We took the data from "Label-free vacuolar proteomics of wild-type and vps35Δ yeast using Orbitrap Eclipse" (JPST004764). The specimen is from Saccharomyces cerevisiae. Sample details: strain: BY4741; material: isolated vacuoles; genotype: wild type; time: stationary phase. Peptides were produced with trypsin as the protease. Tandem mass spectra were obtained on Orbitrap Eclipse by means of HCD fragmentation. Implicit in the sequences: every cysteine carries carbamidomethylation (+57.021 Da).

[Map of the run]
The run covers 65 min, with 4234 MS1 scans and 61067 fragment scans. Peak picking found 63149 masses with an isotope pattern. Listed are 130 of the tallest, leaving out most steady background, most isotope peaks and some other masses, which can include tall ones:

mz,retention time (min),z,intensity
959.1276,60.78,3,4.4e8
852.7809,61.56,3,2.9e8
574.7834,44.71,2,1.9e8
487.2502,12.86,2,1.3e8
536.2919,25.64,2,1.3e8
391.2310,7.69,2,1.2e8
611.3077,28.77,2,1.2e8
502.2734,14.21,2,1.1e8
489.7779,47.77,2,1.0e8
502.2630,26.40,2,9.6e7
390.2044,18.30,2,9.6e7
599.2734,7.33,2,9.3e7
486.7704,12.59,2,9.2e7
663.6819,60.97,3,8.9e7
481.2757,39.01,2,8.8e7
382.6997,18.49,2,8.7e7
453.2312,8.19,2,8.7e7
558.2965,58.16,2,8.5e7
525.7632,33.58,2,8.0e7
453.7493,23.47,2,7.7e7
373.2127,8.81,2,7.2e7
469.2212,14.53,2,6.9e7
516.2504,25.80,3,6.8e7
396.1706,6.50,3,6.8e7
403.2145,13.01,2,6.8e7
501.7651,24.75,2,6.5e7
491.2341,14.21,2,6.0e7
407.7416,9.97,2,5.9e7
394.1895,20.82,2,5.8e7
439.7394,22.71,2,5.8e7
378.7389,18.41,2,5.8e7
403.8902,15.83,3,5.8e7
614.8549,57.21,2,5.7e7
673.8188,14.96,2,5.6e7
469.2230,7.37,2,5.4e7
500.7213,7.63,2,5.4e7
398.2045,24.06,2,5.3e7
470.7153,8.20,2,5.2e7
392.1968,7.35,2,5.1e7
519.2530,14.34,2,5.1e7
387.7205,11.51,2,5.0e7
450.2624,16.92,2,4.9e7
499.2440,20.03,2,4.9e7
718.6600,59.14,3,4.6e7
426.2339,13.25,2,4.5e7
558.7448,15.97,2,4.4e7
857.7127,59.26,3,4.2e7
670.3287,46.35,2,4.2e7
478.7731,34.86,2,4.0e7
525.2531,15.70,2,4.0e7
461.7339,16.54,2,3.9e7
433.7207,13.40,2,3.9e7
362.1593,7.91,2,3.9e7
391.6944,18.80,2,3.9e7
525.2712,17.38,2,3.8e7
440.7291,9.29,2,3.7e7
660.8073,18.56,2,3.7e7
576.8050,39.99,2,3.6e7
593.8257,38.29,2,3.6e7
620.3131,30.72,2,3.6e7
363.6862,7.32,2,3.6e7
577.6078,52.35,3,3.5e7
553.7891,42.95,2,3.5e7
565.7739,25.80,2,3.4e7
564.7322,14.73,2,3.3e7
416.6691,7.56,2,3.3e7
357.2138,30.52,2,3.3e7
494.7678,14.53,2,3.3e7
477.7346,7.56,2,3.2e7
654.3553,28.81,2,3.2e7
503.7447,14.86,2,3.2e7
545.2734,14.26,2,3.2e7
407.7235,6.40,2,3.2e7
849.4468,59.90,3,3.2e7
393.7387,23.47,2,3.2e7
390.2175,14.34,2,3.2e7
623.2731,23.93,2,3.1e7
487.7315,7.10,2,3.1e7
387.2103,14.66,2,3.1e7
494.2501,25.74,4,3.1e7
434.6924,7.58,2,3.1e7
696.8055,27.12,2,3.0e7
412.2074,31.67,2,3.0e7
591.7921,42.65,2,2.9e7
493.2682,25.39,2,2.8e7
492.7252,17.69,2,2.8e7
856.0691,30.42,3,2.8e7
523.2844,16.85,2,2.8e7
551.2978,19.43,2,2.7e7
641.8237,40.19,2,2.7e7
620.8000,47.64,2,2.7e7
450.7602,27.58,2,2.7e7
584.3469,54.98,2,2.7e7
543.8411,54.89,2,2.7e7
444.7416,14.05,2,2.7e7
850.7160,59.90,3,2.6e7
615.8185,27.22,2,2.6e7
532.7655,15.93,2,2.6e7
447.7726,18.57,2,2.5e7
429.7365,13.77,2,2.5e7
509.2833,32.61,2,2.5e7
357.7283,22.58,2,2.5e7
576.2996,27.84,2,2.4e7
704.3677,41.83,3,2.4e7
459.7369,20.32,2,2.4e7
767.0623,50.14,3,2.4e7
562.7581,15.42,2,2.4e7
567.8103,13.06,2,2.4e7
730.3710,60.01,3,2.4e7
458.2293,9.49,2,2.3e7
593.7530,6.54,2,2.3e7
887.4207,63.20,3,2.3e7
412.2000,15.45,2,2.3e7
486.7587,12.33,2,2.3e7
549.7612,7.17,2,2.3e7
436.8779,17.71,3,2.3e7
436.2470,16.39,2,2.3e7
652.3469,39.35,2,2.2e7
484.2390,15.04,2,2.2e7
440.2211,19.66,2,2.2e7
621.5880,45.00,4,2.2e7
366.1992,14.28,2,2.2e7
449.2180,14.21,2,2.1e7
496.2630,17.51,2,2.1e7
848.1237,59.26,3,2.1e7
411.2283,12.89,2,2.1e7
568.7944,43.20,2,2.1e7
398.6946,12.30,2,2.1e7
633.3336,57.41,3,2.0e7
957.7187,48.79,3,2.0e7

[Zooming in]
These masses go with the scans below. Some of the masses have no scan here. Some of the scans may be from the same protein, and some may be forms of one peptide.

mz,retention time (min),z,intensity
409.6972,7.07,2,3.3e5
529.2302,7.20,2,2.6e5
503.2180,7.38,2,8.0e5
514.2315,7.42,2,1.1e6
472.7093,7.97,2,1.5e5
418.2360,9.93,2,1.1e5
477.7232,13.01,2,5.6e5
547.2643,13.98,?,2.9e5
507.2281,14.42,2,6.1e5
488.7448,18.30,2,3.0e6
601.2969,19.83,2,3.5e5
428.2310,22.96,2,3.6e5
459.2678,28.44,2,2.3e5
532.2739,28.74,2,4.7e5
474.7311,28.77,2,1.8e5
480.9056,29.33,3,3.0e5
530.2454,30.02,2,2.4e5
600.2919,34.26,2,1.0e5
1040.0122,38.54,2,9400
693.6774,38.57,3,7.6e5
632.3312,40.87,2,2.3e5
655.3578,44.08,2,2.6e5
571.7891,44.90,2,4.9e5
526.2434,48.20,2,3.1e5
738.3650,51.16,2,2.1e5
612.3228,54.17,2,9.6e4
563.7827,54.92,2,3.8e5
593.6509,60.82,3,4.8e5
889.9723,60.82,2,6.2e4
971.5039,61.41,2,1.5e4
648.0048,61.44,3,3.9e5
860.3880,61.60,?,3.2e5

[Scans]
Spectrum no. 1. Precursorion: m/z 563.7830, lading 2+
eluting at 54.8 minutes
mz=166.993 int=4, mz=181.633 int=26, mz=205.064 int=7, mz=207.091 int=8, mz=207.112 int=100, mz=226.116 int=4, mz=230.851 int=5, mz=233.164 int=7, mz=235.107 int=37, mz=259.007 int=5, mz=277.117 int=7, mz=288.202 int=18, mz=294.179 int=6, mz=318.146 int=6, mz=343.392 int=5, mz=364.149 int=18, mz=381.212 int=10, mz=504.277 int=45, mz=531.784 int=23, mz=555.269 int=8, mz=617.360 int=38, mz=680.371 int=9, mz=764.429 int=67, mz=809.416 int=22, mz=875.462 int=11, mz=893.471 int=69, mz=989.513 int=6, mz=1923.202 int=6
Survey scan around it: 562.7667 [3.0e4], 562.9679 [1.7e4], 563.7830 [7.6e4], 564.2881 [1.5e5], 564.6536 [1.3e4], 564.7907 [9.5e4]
Rank 1: M(+15.99)GLEWLSFK
Match confidence: fairly confident
Not ruled out: none
Source protein: Vacuolar protein sorting-associated protein 62 (VPS62, P53285)
Peak labels: {"b2": 205.064, "y2": 294.179, "b3": 318.146, "y3": 381.212, "prec-CH4SO++": 531.784, "prec-NH3++": 555.269, "y5": 680.371, "y6": 809.416}
Probably mixed in: SFEFLSELR, charge 2, m/z 564.29; its peaks: b2 235.107, y2 288.202, b3 364.149, y4 504.277, y5 617.360, y6 764.429, y7 893.471

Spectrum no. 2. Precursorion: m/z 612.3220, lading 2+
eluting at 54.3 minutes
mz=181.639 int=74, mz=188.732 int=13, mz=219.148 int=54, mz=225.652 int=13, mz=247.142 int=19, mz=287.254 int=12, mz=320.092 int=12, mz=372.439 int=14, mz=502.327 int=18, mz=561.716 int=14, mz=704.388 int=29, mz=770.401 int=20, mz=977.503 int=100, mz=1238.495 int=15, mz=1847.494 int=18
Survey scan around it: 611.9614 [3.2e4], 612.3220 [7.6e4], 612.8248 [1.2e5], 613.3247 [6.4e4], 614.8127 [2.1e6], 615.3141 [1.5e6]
Rank 1: FVSWSDITLR
Match confidence: fairly confident
Not ruled out: none
Source protein: Vacuolar protein sorting-associated protein 8 (VPS8, P39702)
Peak labels: {"a2": 219.148, "b2": 247.142, "y4": 502.327, "y6": 704.388, "y8": 977.503}

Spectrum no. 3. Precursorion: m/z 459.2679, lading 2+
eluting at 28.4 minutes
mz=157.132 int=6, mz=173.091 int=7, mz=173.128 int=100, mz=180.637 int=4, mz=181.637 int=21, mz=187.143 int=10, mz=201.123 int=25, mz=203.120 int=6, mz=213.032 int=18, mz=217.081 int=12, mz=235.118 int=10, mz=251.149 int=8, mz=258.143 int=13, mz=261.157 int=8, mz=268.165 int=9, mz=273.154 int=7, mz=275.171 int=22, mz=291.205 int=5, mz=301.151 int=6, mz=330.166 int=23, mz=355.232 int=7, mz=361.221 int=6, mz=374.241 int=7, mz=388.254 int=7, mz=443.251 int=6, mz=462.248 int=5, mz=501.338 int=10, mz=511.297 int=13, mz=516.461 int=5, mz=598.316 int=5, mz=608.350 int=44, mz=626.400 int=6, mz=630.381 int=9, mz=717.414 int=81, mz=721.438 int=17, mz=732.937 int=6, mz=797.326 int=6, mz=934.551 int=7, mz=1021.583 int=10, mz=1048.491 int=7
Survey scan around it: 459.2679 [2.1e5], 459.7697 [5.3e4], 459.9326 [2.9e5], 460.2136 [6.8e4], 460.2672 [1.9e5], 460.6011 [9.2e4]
Rank 1: SLSELIQK
Match confidence: confident
Not ruled out: none
Source protein: Vacuolar protein sorting-associated protein 8 (VPS8, P39702)
Peak labels: {"a2": 173.128, "b2": 201.123, "internal SE": 217.081, "y2-NH3": 258.143, "y2": 275.171, "internal LSE": 330.166, "internal LIQ": 355.232, "y3": 388.254, "internal LSEL": 443.251, "y4": 501.338, "y5": 630.381, "y6": 717.414}

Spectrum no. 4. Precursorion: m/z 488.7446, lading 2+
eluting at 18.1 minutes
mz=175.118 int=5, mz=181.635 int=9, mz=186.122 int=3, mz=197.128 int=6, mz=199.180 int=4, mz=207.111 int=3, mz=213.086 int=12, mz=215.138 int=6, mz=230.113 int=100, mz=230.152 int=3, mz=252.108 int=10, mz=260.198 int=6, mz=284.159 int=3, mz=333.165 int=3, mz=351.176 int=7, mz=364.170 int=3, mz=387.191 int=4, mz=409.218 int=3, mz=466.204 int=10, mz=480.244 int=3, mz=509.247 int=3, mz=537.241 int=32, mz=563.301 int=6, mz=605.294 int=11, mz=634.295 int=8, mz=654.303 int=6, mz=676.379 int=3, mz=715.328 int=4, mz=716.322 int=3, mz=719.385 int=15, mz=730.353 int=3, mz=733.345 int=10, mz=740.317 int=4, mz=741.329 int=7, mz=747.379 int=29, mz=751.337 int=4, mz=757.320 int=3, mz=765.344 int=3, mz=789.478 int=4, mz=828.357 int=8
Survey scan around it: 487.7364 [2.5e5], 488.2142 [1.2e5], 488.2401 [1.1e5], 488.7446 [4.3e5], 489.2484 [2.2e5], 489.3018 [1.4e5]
Rank 1: HNVDAPIPN
Match confidence: confident
Not ruled out: none
Source protein: Vacuolar amino acid transporter 3 (AVT3, P36062)
Peak labels: {"y2-NH3": 213.086, "y2": 230.113, "b2": 252.108, "b3-H2O": 333.165, "b3": 351.176, "b4": 466.204, "a5": 509.247, "b5": 537.241, "b6": 634.295, "a7": 719.385, "b7-NH3": 730.353, "b7": 747.379}

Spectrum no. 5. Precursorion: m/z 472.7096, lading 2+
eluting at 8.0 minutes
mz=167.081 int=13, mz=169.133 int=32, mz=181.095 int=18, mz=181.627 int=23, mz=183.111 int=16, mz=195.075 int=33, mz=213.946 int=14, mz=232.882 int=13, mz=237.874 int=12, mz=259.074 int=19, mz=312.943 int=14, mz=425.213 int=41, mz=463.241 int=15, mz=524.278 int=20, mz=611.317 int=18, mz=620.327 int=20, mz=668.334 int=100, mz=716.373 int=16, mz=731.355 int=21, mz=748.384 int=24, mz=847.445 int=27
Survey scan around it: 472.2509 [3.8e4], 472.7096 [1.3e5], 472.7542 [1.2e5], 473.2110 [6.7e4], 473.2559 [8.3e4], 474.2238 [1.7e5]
Rank 1: EM(+15.99)GSVYSR
Match confidence: confident
Not ruled out: none
Source protein: Dihydrolipoyl dehydrogenase, mitochondrial (LPD1, P09624)
Peak labels: {"b2-H2O": 259.074, "y3": 425.213, "y4": 524.278, "y5": 611.317, "y6": 668.334}

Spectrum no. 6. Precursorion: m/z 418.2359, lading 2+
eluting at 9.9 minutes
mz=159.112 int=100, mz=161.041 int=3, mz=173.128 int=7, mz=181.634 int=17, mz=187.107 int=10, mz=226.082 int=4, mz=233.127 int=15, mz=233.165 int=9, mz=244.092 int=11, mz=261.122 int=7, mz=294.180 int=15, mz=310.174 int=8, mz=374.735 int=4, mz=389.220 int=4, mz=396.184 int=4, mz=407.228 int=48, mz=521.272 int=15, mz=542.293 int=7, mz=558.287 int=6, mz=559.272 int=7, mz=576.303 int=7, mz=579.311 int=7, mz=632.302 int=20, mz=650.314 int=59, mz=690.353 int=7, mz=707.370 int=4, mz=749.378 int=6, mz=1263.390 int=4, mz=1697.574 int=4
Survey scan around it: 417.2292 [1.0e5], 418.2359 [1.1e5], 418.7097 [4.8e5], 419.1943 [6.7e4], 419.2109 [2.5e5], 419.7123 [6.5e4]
Rank 1: KQGLDFK
Match confidence: leaning
Not ruled out: none
Source protein: Dihydrolipoyl dehydrogenase, mitochondrial (LPD1, P09624), if the peptide is right
Peak labels: {"y2": 294.180, "b5": 542.293, "y5": 579.311, "y6-NH3": 690.353, "y6": 707.370}

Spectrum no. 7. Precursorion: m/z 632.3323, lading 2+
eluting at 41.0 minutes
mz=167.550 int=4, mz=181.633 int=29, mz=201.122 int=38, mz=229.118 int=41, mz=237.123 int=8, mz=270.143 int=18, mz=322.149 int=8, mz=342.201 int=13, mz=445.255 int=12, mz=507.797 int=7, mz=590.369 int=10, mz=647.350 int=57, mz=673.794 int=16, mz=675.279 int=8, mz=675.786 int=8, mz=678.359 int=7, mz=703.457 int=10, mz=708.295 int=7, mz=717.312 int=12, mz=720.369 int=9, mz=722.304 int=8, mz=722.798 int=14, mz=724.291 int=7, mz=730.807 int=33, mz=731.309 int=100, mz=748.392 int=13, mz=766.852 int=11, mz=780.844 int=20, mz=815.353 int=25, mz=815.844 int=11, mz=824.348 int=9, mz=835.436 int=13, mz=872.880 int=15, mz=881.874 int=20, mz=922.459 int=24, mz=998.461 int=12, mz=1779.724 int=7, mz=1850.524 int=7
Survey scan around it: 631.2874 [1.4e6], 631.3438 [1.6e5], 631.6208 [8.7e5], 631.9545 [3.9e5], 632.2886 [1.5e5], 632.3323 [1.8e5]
Rank 1: DILSSTPPLHPS
Match confidence: fairly confident
Not ruled out: none
Source protein: Vacuolar protein sorting-associated protein 62 (VPS62, P53285)
Peak labels: {"a2": 201.122, "b2": 229.118, "y3-H2O": 322.149, "b3": 342.201, "internal PPLH": 445.255, "y6": 647.350, "y7": 748.392, "y8": 835.436, "y9": 922.459}

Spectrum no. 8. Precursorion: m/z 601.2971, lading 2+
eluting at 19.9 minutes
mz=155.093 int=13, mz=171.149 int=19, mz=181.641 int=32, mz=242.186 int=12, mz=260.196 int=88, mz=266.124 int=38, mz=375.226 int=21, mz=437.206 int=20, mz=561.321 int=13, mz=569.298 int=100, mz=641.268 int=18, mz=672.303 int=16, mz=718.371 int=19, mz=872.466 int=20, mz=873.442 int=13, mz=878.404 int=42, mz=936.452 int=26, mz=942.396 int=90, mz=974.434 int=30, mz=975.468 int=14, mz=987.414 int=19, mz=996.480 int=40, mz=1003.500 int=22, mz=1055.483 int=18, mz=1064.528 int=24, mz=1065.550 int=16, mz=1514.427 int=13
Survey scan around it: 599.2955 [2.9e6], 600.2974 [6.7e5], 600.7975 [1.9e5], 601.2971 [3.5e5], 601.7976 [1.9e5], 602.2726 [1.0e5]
Rank 1: HQDM(+15.99)ISVDLK
Match confidence: confident
Not ruled out: none
Source protein: Vacuolar protein sorting-associated protein 8 (VPS8, P39702)
Peak labels: {"y2-H2O": 242.186, "y2": 260.196, "b2": 266.124, "y3": 375.226, "y5": 561.321, "prec-CH4SO++": 569.298, "b5": 641.268, "y8-CH4SO": 872.466, "b8-CH4SO": 878.404, "b8": 942.396, "b9": 1055.483, "y9": 1064.528}

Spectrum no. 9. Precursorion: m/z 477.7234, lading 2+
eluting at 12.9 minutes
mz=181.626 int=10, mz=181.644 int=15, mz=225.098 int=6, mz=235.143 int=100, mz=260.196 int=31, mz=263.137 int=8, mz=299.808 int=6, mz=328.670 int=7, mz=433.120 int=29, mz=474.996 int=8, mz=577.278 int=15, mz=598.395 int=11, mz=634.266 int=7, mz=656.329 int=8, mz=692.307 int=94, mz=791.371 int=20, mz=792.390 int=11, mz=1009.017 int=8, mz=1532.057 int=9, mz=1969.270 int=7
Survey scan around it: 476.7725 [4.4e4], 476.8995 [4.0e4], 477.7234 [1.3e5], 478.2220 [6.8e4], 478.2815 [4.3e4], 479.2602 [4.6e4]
Rank 1: YVDSDDIK
Match confidence: confident
Not ruled out: none
Source protein: Uncharacterized protein YLR179C (YLR179C, Q06252)
Peak labels: {"a2": 235.143, "y2": 260.196, "b2": 263.137, "internal DSDD": 433.120, "y5": 577.278, "y6": 692.307, "y7": 791.371}

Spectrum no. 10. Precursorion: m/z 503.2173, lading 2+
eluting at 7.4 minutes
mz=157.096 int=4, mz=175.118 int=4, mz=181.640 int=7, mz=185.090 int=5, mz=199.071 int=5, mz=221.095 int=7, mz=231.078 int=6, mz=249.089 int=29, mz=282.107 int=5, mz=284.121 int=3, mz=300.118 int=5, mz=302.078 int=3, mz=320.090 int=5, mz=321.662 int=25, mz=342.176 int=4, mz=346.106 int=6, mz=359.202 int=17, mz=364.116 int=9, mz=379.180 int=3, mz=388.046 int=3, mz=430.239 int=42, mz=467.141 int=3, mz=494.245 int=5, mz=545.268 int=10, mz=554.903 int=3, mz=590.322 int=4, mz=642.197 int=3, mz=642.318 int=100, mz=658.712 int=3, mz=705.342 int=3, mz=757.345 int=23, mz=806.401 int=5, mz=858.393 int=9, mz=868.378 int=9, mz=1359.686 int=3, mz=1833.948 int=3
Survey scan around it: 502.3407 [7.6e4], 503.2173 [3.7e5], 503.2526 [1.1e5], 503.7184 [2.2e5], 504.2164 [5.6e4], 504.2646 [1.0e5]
Rank 1: M(+15.99)TDPDAPSR
Match confidence: confident
Not ruled out: none
Source protein: Uncharacterized protein YLR179C (YLR179C, Q06252)
Peak labels: {"y1": 175.118, "b2-CH4SO": 185.090, "a2": 221.095, "b2-H2O": 231.078, "b2": 249.089, "internal PDA": 284.121, "b3-CH4SO": 300.118, "y6++": 321.662, "y3-NH3": 342.176, "b3-H2O": 346.106, "y3": 359.202, "b3": 364.116, "y7++": 379.180, "y4": 430.239, "y5": 545.268, "y6": 642.318, "y7": 757.345, "y8": 858.393}

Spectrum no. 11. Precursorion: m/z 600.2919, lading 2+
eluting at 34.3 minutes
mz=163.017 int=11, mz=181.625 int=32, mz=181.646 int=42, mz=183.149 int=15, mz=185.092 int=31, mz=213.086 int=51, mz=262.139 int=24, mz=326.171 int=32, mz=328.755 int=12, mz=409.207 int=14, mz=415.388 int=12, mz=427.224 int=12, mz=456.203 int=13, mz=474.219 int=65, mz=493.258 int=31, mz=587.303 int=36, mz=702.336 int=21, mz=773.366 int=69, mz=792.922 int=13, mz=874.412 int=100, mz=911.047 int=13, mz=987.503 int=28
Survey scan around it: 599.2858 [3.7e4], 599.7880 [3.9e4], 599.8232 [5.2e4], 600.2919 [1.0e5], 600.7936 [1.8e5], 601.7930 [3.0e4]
Rank 1: DPLTADLPDDK
Match confidence: confident
Not ruled out: none
Source protein: Phenylalanine--tRNA ligase alpha subunit (FRS2, P15625)
Peak labels: {"a2": 185.092, "b2": 213.086, "y2": 262.139, "b3": 326.171, "b4-H2O": 409.207, "y4-H2O": 456.203, "y4": 474.219, "y5": 587.303, "y6": 702.336, "y7": 773.366, "y8": 874.412, "y9": 987.503}

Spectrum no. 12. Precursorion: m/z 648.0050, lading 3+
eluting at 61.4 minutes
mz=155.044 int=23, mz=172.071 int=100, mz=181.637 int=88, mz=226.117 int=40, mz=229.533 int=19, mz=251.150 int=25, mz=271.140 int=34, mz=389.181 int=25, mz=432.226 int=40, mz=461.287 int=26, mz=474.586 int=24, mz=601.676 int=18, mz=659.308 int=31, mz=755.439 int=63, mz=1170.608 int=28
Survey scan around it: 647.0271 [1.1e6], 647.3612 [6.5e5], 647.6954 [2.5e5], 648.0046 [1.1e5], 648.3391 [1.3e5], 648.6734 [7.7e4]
Rank 1: GNVPQYVIDNSPLLHLY
Match confidence: fairly confident
Not ruled out: none
Source protein: Vacuolar protein sorting-associated protein 62 (VPS62, P53285)
Peak labels: {"b2-NH3": 155.044, "b2": 172.071, "internal PQ": 226.117, "internal LH": 251.150, "b3": 271.140, "internal PQY": 389.181, "y3": 432.226, "internal PLLH": 461.287, "b6": 659.308, "y6": 755.439}

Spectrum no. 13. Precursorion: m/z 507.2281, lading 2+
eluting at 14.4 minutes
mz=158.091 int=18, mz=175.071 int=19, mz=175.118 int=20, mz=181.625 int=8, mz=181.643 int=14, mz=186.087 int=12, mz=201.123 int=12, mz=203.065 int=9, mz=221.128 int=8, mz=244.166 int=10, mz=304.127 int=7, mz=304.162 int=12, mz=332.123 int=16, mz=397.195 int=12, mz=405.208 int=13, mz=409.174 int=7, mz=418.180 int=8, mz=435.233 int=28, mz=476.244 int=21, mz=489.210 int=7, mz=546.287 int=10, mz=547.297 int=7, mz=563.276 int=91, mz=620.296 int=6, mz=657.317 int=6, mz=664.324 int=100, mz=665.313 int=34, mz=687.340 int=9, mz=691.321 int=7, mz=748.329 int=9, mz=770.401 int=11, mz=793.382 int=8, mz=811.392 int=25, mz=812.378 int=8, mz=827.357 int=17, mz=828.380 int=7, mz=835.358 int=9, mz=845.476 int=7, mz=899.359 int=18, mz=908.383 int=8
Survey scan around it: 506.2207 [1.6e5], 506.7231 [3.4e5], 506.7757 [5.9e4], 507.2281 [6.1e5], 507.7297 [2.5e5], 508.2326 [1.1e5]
Rank 1: DSFTSATER
Match confidence: confident
Not ruled out: none
Source protein: Proteasome subunit beta type-6 (PRE7, P23724)
Peak labels: {"y1-NH3": 158.091, "a2": 175.071, "y1": 175.118, "b2": 203.065, "y2": 304.162, "b3-H2O": 332.123, "y7-H2O++": 397.195, "y3": 405.208, "y4": 476.244, "y5": 563.276, "y6": 664.324, "y7-H2O": 793.382, "y7": 811.392}

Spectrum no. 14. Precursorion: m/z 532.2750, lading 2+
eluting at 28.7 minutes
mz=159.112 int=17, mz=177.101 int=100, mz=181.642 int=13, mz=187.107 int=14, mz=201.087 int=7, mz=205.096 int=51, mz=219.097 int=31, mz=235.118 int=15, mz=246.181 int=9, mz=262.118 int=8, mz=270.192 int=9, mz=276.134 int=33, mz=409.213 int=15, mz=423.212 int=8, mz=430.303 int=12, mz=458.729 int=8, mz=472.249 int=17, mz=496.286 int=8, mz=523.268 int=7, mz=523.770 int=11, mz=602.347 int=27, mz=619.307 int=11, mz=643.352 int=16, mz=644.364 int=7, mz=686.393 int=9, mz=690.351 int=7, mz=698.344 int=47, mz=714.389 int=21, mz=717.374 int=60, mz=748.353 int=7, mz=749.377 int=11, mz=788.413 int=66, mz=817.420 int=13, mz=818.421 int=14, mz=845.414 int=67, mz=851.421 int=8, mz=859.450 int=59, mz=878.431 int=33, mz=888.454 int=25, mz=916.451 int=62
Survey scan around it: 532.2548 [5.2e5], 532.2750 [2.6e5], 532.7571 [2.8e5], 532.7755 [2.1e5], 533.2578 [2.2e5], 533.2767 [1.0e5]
Rank 1: GFAADGDALVK
Match confidence: confident
Not ruled out: none
Source protein: Proteasome subunit beta type-6 (PRE7, P23724)
Peak labels: {"a2": 177.101, "b2": 205.096, "y2": 246.181, "b3": 276.134, "y4": 430.303, "prec-H2O++": 523.268, "y6": 602.347, "y7": 717.374, "y8": 788.413, "y9": 859.450}

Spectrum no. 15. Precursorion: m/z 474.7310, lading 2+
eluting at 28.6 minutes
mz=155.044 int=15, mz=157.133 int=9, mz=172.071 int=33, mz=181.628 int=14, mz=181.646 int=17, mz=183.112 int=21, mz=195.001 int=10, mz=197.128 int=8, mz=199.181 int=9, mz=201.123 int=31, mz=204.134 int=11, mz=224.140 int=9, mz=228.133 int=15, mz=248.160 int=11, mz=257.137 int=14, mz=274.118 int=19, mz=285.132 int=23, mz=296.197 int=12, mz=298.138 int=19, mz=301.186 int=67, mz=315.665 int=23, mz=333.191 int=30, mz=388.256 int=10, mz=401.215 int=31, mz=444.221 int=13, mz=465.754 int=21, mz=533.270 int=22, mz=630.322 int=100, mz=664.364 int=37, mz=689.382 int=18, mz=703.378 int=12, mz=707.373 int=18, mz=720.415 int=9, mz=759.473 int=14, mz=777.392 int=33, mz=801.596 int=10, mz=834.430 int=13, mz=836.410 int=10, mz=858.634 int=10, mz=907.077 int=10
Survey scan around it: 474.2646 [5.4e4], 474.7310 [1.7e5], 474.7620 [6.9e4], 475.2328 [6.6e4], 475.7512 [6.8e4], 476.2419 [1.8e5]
Rank 1: GNFPAEWK
Match confidence: confident
Not ruled out: none
Source protein: Protein RFS1 (RFS1, P38234)
Peak labels: {"b2-NH3": 155.044, "b2": 172.071, "internal PAE": 298.138, "y5++": 315.665, "y2": 333.191, "y3-H2O": 444.221, "y4": 533.270, "y5": 630.322, "y6": 777.392}

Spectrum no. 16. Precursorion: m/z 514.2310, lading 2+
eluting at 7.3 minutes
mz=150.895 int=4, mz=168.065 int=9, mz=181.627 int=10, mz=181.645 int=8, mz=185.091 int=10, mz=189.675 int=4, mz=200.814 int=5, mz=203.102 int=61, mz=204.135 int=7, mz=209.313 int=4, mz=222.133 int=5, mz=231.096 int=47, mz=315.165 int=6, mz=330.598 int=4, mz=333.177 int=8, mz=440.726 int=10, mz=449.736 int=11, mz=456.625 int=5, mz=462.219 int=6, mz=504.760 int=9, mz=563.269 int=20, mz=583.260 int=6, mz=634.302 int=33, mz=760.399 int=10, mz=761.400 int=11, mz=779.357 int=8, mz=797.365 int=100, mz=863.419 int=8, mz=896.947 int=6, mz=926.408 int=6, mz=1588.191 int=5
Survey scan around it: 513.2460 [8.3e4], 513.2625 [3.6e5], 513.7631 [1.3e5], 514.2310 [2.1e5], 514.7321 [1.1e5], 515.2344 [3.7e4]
Rank 1: TEYATEEGK
Match confidence: confident
Not ruled out: none
Source protein: Protein RFS1 (RFS1, P38234)
Peak labels: {"a2": 203.102, "y2": 204.135, "b2": 231.096, "y3-H2O": 315.165, "y3": 333.177, "y4": 462.219, "y5": 563.269, "y6": 634.302, "y7-H2O": 779.357, "y7": 797.365, "y8": 926.408}

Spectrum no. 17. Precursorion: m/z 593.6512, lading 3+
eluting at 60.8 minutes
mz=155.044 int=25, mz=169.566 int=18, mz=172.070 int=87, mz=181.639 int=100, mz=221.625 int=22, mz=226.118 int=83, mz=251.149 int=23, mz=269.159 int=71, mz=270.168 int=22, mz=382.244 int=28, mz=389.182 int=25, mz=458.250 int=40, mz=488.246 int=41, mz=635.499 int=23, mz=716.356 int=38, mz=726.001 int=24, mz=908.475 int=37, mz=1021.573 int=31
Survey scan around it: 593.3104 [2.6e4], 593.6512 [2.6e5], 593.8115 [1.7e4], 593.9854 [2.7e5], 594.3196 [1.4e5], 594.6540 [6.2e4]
Rank 1: GNVPQYVIDNSPLLHL
Match confidence: fairly confident
Not ruled out: none
Source protein: Vacuolar protein sorting-associated protein 62 (VPS62, P53285)
Peak labels: {"b2-NH3": 155.044, "b2": 172.070, "y2-H2O": 251.149, "y2": 269.159, "y3": 382.244, "internal PQY": 389.182, "internal VPQY": 488.246, "internal PQYVID": 716.356, "y8": 908.475, "y9": 1021.573}

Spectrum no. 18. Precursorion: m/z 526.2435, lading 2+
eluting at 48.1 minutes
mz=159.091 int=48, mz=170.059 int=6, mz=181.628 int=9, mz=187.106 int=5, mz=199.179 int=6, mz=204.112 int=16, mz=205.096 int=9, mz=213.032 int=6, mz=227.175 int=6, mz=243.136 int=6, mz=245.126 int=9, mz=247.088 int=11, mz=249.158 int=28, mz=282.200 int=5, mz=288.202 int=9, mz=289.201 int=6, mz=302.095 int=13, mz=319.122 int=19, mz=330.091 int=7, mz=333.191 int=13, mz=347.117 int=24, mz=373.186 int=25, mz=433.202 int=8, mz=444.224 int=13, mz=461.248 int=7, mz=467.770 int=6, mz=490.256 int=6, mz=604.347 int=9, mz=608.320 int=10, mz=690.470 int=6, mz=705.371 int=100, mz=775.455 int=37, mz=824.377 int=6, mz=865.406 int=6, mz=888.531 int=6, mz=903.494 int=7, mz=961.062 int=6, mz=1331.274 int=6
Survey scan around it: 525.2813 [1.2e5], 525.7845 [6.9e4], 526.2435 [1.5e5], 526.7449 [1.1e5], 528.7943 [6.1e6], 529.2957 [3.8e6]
Rank 1: WCPFQWK
Match confidence: confident
Not ruled out: none
Source protein: Vacuolar protein sorting-associated protein 62 (VPS62, P53285)
Peak labels: {"W immonium": 159.091, "internal PF": 245.126, "a2": 319.122, "y2": 333.191, "b2": 347.117, "internal PFQ": 373.186, "y6++": 433.202, "y3-NH3": 444.224, "y3": 461.248, "y4": 608.320, "y5": 705.371, "y6": 865.406}

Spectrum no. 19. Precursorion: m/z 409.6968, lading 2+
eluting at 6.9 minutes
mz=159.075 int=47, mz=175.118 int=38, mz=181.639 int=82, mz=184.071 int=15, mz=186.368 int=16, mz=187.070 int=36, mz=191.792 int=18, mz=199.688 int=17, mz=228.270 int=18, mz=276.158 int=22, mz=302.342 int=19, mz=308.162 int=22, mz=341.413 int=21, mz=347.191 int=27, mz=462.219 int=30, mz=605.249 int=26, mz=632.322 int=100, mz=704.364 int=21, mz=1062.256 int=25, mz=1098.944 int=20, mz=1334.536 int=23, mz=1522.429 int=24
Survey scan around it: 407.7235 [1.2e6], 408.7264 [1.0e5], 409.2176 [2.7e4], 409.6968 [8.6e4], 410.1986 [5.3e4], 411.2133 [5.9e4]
Rank 1: GEGLDAEK
Match confidence: confident
Not ruled out: none
Source protein: Vacuolar protein sorting-associated protein 62 (VPS62, P53285)
Peak labels: {"a2": 159.075, "b2": 187.070, "y2": 276.158, "y3": 347.191, "y4": 462.219, "y6": 632.322}

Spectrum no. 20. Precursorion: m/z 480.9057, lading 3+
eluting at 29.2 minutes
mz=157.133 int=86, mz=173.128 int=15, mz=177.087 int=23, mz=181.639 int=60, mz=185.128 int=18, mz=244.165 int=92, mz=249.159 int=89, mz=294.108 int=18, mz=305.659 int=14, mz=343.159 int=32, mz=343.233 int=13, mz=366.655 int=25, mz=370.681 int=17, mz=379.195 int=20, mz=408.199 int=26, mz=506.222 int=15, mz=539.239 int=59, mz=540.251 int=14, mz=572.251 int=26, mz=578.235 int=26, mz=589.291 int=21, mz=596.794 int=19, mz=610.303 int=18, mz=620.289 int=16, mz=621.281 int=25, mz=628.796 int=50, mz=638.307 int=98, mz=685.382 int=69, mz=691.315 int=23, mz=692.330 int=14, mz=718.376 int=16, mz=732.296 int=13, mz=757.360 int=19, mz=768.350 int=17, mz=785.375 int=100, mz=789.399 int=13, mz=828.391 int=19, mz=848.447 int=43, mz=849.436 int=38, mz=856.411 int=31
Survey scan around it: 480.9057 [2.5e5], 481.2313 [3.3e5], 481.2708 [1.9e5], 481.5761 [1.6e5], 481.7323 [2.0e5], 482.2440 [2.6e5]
Rank 1: ALLNNSHLFHQM(+15.99)
Match confidence: confident
Not ruled out: none
Source protein: Dihydrolipoyl dehydrogenase, mitochondrial (LPD1, P09624)
Peak labels: {"a2": 157.133, "b2": 185.128, "y2": 294.108, "y8-H2O++": 506.222, "y9-CH4SO++": 540.251, "y9++": 572.251, "y4": 578.235, "y10-CH4SO++": 596.794, "y10-NH3++": 620.289, "y10++": 628.796, "y5": 691.315, "y6": 828.391}

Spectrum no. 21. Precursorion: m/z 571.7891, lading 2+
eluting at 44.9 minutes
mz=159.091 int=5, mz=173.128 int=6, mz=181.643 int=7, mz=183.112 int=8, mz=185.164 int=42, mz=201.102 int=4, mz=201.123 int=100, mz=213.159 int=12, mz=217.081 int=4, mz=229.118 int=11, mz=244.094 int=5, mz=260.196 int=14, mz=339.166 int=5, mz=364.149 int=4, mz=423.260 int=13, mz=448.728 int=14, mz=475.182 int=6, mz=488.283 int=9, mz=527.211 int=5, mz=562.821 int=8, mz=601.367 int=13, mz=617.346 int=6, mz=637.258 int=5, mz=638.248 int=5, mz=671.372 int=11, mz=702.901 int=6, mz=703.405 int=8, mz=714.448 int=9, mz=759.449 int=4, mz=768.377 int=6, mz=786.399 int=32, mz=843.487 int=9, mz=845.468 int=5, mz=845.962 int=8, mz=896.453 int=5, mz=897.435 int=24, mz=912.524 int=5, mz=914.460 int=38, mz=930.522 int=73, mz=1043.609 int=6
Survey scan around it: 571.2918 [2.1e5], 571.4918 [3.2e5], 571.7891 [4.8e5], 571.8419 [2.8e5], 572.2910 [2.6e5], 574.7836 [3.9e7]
Rank 1: DLQDTFYIK
Match confidence: confident
Not ruled out: none
Source protein: Phenylalanine--tRNA ligase alpha subunit (FRS2, P15625)
Peak labels: {"a2": 201.123, "internal DT": 217.081, "b2": 229.118, "internal QD": 244.094, "y2": 260.196, "b3-H2O": 339.166, "internal DTF": 364.149, "y3": 423.260, "y7-H2O++": 448.728, "internal DTFY": 527.211, "y5": 671.372, "y6": 786.399, "y7-H2O": 896.453, "y7-NH3": 897.435, "y7": 914.460}
Probably mixed in: VISEILNNIK, charge 2, m/z 571.84; its peaks: b2 213.159, y4 488.283, y5 601.367, y6 714.448, y7 843.487, y8 930.522, y9 1043.609

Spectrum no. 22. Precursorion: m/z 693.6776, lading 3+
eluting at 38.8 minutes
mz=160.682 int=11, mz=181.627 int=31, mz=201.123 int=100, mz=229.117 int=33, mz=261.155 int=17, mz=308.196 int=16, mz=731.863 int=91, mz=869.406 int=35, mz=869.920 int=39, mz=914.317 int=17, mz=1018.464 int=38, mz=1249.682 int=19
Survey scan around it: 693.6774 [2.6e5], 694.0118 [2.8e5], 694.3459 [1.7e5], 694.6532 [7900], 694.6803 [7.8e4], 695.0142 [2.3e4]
Rank 1: DILSSTPPLHPSEVTEDNK
Match confidence: fairly confident
Not ruled out: none
Source protein: Vacuolar protein sorting-associated protein 62 (VPS62, P53285)
Peak labels: {"a2": 201.123, "b2": 229.117, "y2": 261.155, "internal PPL": 308.196, "y13++": 731.863, "y16++": 869.406, "y9": 1018.464}

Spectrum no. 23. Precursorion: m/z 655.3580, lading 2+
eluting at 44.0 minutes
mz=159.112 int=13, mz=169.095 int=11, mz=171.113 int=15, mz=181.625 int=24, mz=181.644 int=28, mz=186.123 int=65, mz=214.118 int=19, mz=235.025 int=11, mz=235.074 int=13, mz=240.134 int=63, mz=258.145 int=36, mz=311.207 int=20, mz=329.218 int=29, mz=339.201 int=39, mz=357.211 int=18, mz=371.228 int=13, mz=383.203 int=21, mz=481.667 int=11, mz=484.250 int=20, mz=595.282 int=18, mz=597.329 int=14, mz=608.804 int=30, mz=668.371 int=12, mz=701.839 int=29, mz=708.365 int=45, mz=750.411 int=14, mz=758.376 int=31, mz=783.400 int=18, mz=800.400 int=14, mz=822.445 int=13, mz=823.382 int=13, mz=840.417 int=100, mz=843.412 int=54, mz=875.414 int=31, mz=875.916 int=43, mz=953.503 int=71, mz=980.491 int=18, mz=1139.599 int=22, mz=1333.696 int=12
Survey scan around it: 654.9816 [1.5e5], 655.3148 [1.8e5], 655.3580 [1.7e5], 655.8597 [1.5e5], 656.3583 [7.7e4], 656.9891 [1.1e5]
Rank 1: VASVIGDAITHIN
Match confidence: confident
Not ruled out: none
Source protein: Trehalose synthase complex regulatory subunit TSL1 (TSL1, P38427)
Peak labels: {"b2": 171.113, "b3-H2O": 240.134, "b3": 258.145, "a4": 329.218, "b4-H2O": 339.201, "b4": 357.211, "internal ASVI": 371.228, "y3": 383.203, "y4": 484.250, "y5": 597.329, "y6": 668.371, "y7": 783.400, "y8-NH3": 823.382, "y8": 840.417, "y9": 953.503, "y11": 1139.599}

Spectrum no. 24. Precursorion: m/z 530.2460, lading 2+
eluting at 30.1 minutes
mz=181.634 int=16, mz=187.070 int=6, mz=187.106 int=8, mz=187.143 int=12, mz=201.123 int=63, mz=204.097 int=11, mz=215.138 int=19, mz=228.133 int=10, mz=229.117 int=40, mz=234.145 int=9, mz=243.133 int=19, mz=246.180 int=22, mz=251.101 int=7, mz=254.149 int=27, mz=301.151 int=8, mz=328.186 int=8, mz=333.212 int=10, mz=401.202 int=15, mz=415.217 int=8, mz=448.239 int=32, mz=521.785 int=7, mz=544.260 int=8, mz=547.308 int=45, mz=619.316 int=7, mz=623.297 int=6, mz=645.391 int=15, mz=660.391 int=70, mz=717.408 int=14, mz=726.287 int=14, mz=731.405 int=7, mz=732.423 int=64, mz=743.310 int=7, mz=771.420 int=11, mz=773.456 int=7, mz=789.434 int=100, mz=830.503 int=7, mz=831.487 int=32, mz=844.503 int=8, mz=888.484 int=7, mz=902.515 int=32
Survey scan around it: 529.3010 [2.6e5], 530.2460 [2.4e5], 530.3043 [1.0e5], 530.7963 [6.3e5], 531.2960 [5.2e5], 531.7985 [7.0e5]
Rank 1: none found

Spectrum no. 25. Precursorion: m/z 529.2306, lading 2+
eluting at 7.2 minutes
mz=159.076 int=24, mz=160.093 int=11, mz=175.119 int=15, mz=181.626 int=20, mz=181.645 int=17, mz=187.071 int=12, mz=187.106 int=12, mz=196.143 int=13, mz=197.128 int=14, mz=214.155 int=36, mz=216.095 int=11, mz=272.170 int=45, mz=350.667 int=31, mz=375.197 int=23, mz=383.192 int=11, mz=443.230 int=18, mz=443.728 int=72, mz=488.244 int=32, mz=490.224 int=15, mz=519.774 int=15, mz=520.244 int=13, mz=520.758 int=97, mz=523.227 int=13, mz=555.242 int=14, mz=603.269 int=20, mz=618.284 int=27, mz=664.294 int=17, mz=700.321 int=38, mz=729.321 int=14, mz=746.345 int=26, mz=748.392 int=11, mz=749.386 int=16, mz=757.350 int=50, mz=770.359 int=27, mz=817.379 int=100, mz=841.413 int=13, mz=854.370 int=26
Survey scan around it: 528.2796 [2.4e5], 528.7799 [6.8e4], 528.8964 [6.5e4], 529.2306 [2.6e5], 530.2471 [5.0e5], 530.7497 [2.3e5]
Rank 1: DANGPDSEPR
Match confidence: confident
Not ruled out: none
Source protein: FACT complex subunit SPT16 (SPT16, P32558)
Peak labels: {"a2": 159.076, "y1": 175.119, "b2": 187.071, "y2": 272.170, "y6++": 350.667, "y4": 488.244, "y5": 603.269, "y6": 700.321, "y7": 757.350, "y8-NH3": 854.370}

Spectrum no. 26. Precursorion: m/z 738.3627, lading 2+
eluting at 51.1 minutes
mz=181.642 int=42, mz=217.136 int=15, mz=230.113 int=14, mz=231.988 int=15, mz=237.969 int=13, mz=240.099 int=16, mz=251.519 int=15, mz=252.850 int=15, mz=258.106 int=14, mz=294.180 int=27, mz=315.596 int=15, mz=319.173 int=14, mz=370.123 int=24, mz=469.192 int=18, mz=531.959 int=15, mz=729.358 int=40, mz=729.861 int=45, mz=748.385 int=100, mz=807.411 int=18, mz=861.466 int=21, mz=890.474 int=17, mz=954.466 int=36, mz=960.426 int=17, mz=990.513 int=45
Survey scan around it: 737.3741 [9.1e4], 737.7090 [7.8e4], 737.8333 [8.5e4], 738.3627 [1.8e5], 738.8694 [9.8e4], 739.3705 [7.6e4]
Rank 1: QEEVELPLEDFK
Match confidence: fairly confident
Not ruled out: none
Source protein: DNA-directed RNA polymerases I, II, and III subunit RPABC1 (RPB5, P20434)
Peak labels: {"a2": 230.113, "b2-H2O": 240.099, "b2": 258.106, "y2": 294.180, "b3-NH3": 370.123, "b4-NH3": 469.192, "prec-H2O++": 729.358, "prec-H2O++ 13C": 729.861, "y6": 748.385, "y7": 861.466, "y8": 990.513}

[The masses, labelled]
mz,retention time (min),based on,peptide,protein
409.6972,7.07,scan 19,GEGLDAEK,VPS62
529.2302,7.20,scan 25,DANGPDSEPR,SPT16
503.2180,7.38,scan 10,M(+15.99)TDPDAPSR,YLR179C
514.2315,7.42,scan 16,TEYATEEGK,RFS1
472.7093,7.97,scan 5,EM(+15.99)GSVYSR,LPD1
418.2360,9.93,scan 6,KQGLDFK (uncertain),"LPD1, if the peptide is right"
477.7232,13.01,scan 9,YVDSDDIK,YLR179C
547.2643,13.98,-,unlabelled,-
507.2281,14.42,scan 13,DSFTSATER,PRE7
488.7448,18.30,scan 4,HNVDAPIPN,AVT3
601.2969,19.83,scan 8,HQDM(+15.99)ISVDLK,VPS8
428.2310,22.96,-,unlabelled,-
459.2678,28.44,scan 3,SLSELIQK,VPS8
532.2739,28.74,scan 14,GFAADGDALVK,PRE7
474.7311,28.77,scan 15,GNFPAEWK,RFS1
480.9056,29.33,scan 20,ALLNNSHLFHQM(+15.99),LPD1
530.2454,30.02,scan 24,unlabelled,-
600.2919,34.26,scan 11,DPLTADLPDDK,FRS2
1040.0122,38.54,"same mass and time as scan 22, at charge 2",DILSSTPPLHPSEVTEDNK,VPS62
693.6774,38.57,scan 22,DILSSTPPLHPSEVTEDNK,VPS62
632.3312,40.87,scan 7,DILSSTPPLHPS,VPS62
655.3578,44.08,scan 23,VASVIGDAITHIN,TSL1
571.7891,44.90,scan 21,DLQDTFYIK,FRS2
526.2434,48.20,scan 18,WCPFQWK,VPS62
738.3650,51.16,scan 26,QEEVELPLEDFK,RPB5
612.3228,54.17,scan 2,FVSWSDITLR,VPS8
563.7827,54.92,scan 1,M(+15.99)GLEWLSFK,VPS62
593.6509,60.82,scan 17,GNVPQYVIDNSPLLHL,VPS62
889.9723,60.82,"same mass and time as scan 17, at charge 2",GNVPQYVIDNSPLLHL,VPS62
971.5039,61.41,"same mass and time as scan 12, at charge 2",GNVPQYVIDNSPLLHLY,VPS62
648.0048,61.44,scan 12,GNVPQYVIDNSPLLHLY,VPS62
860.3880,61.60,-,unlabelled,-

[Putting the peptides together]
- Scans 1, 7, 12, 17, 18, 19 and 22: 7 peptides of Vacuolar protein sorting-associated protein 62 (VPS62, P53285). These scans cover residues 57-75, 81-97, 347-355, 372-378 and 418-425 of its 467 residues.
- Scans 2, 3 and 8: 3 peptides of Vacuolar protein sorting-associated protein 8 (VPS8, P39702). These scans cover residues 420-429, 1163-1170 and 1224-1233 of its 1274 residues.
- Scans 5 and 20: 2 peptides of Dihydrolipoyl dehydrogenase, mitochondrial (LPD1, P09624). These scans cover residues 75-86 and 218-225 of its 499 residues. Scan 6 may belong here too.
- Scans 9 and 10: 2 peptides of Uncharacterized protein YLR179C (YLR179C, Q06252). These scans cover residues 34-41 and 77-85 of its 201 residues.
- Scans 11 and 21: 2 peptides of Phenylalanine--tRNA ligase alpha subunit (FRS2, P15625). These scans cover residues 275-294 of its 503 residues.
- Scans 13 and 14: 2 peptides of Proteasome subunit beta type-6 (PRE7, P23724). These scans cover residues 75-85 and 205-213 of its 241 residues.
- Scans 15 and 16: 2 peptides of Protein RFS1 (RFS1, P38234). These scans cover residues 45-53 and 90-97 of its 210 residues.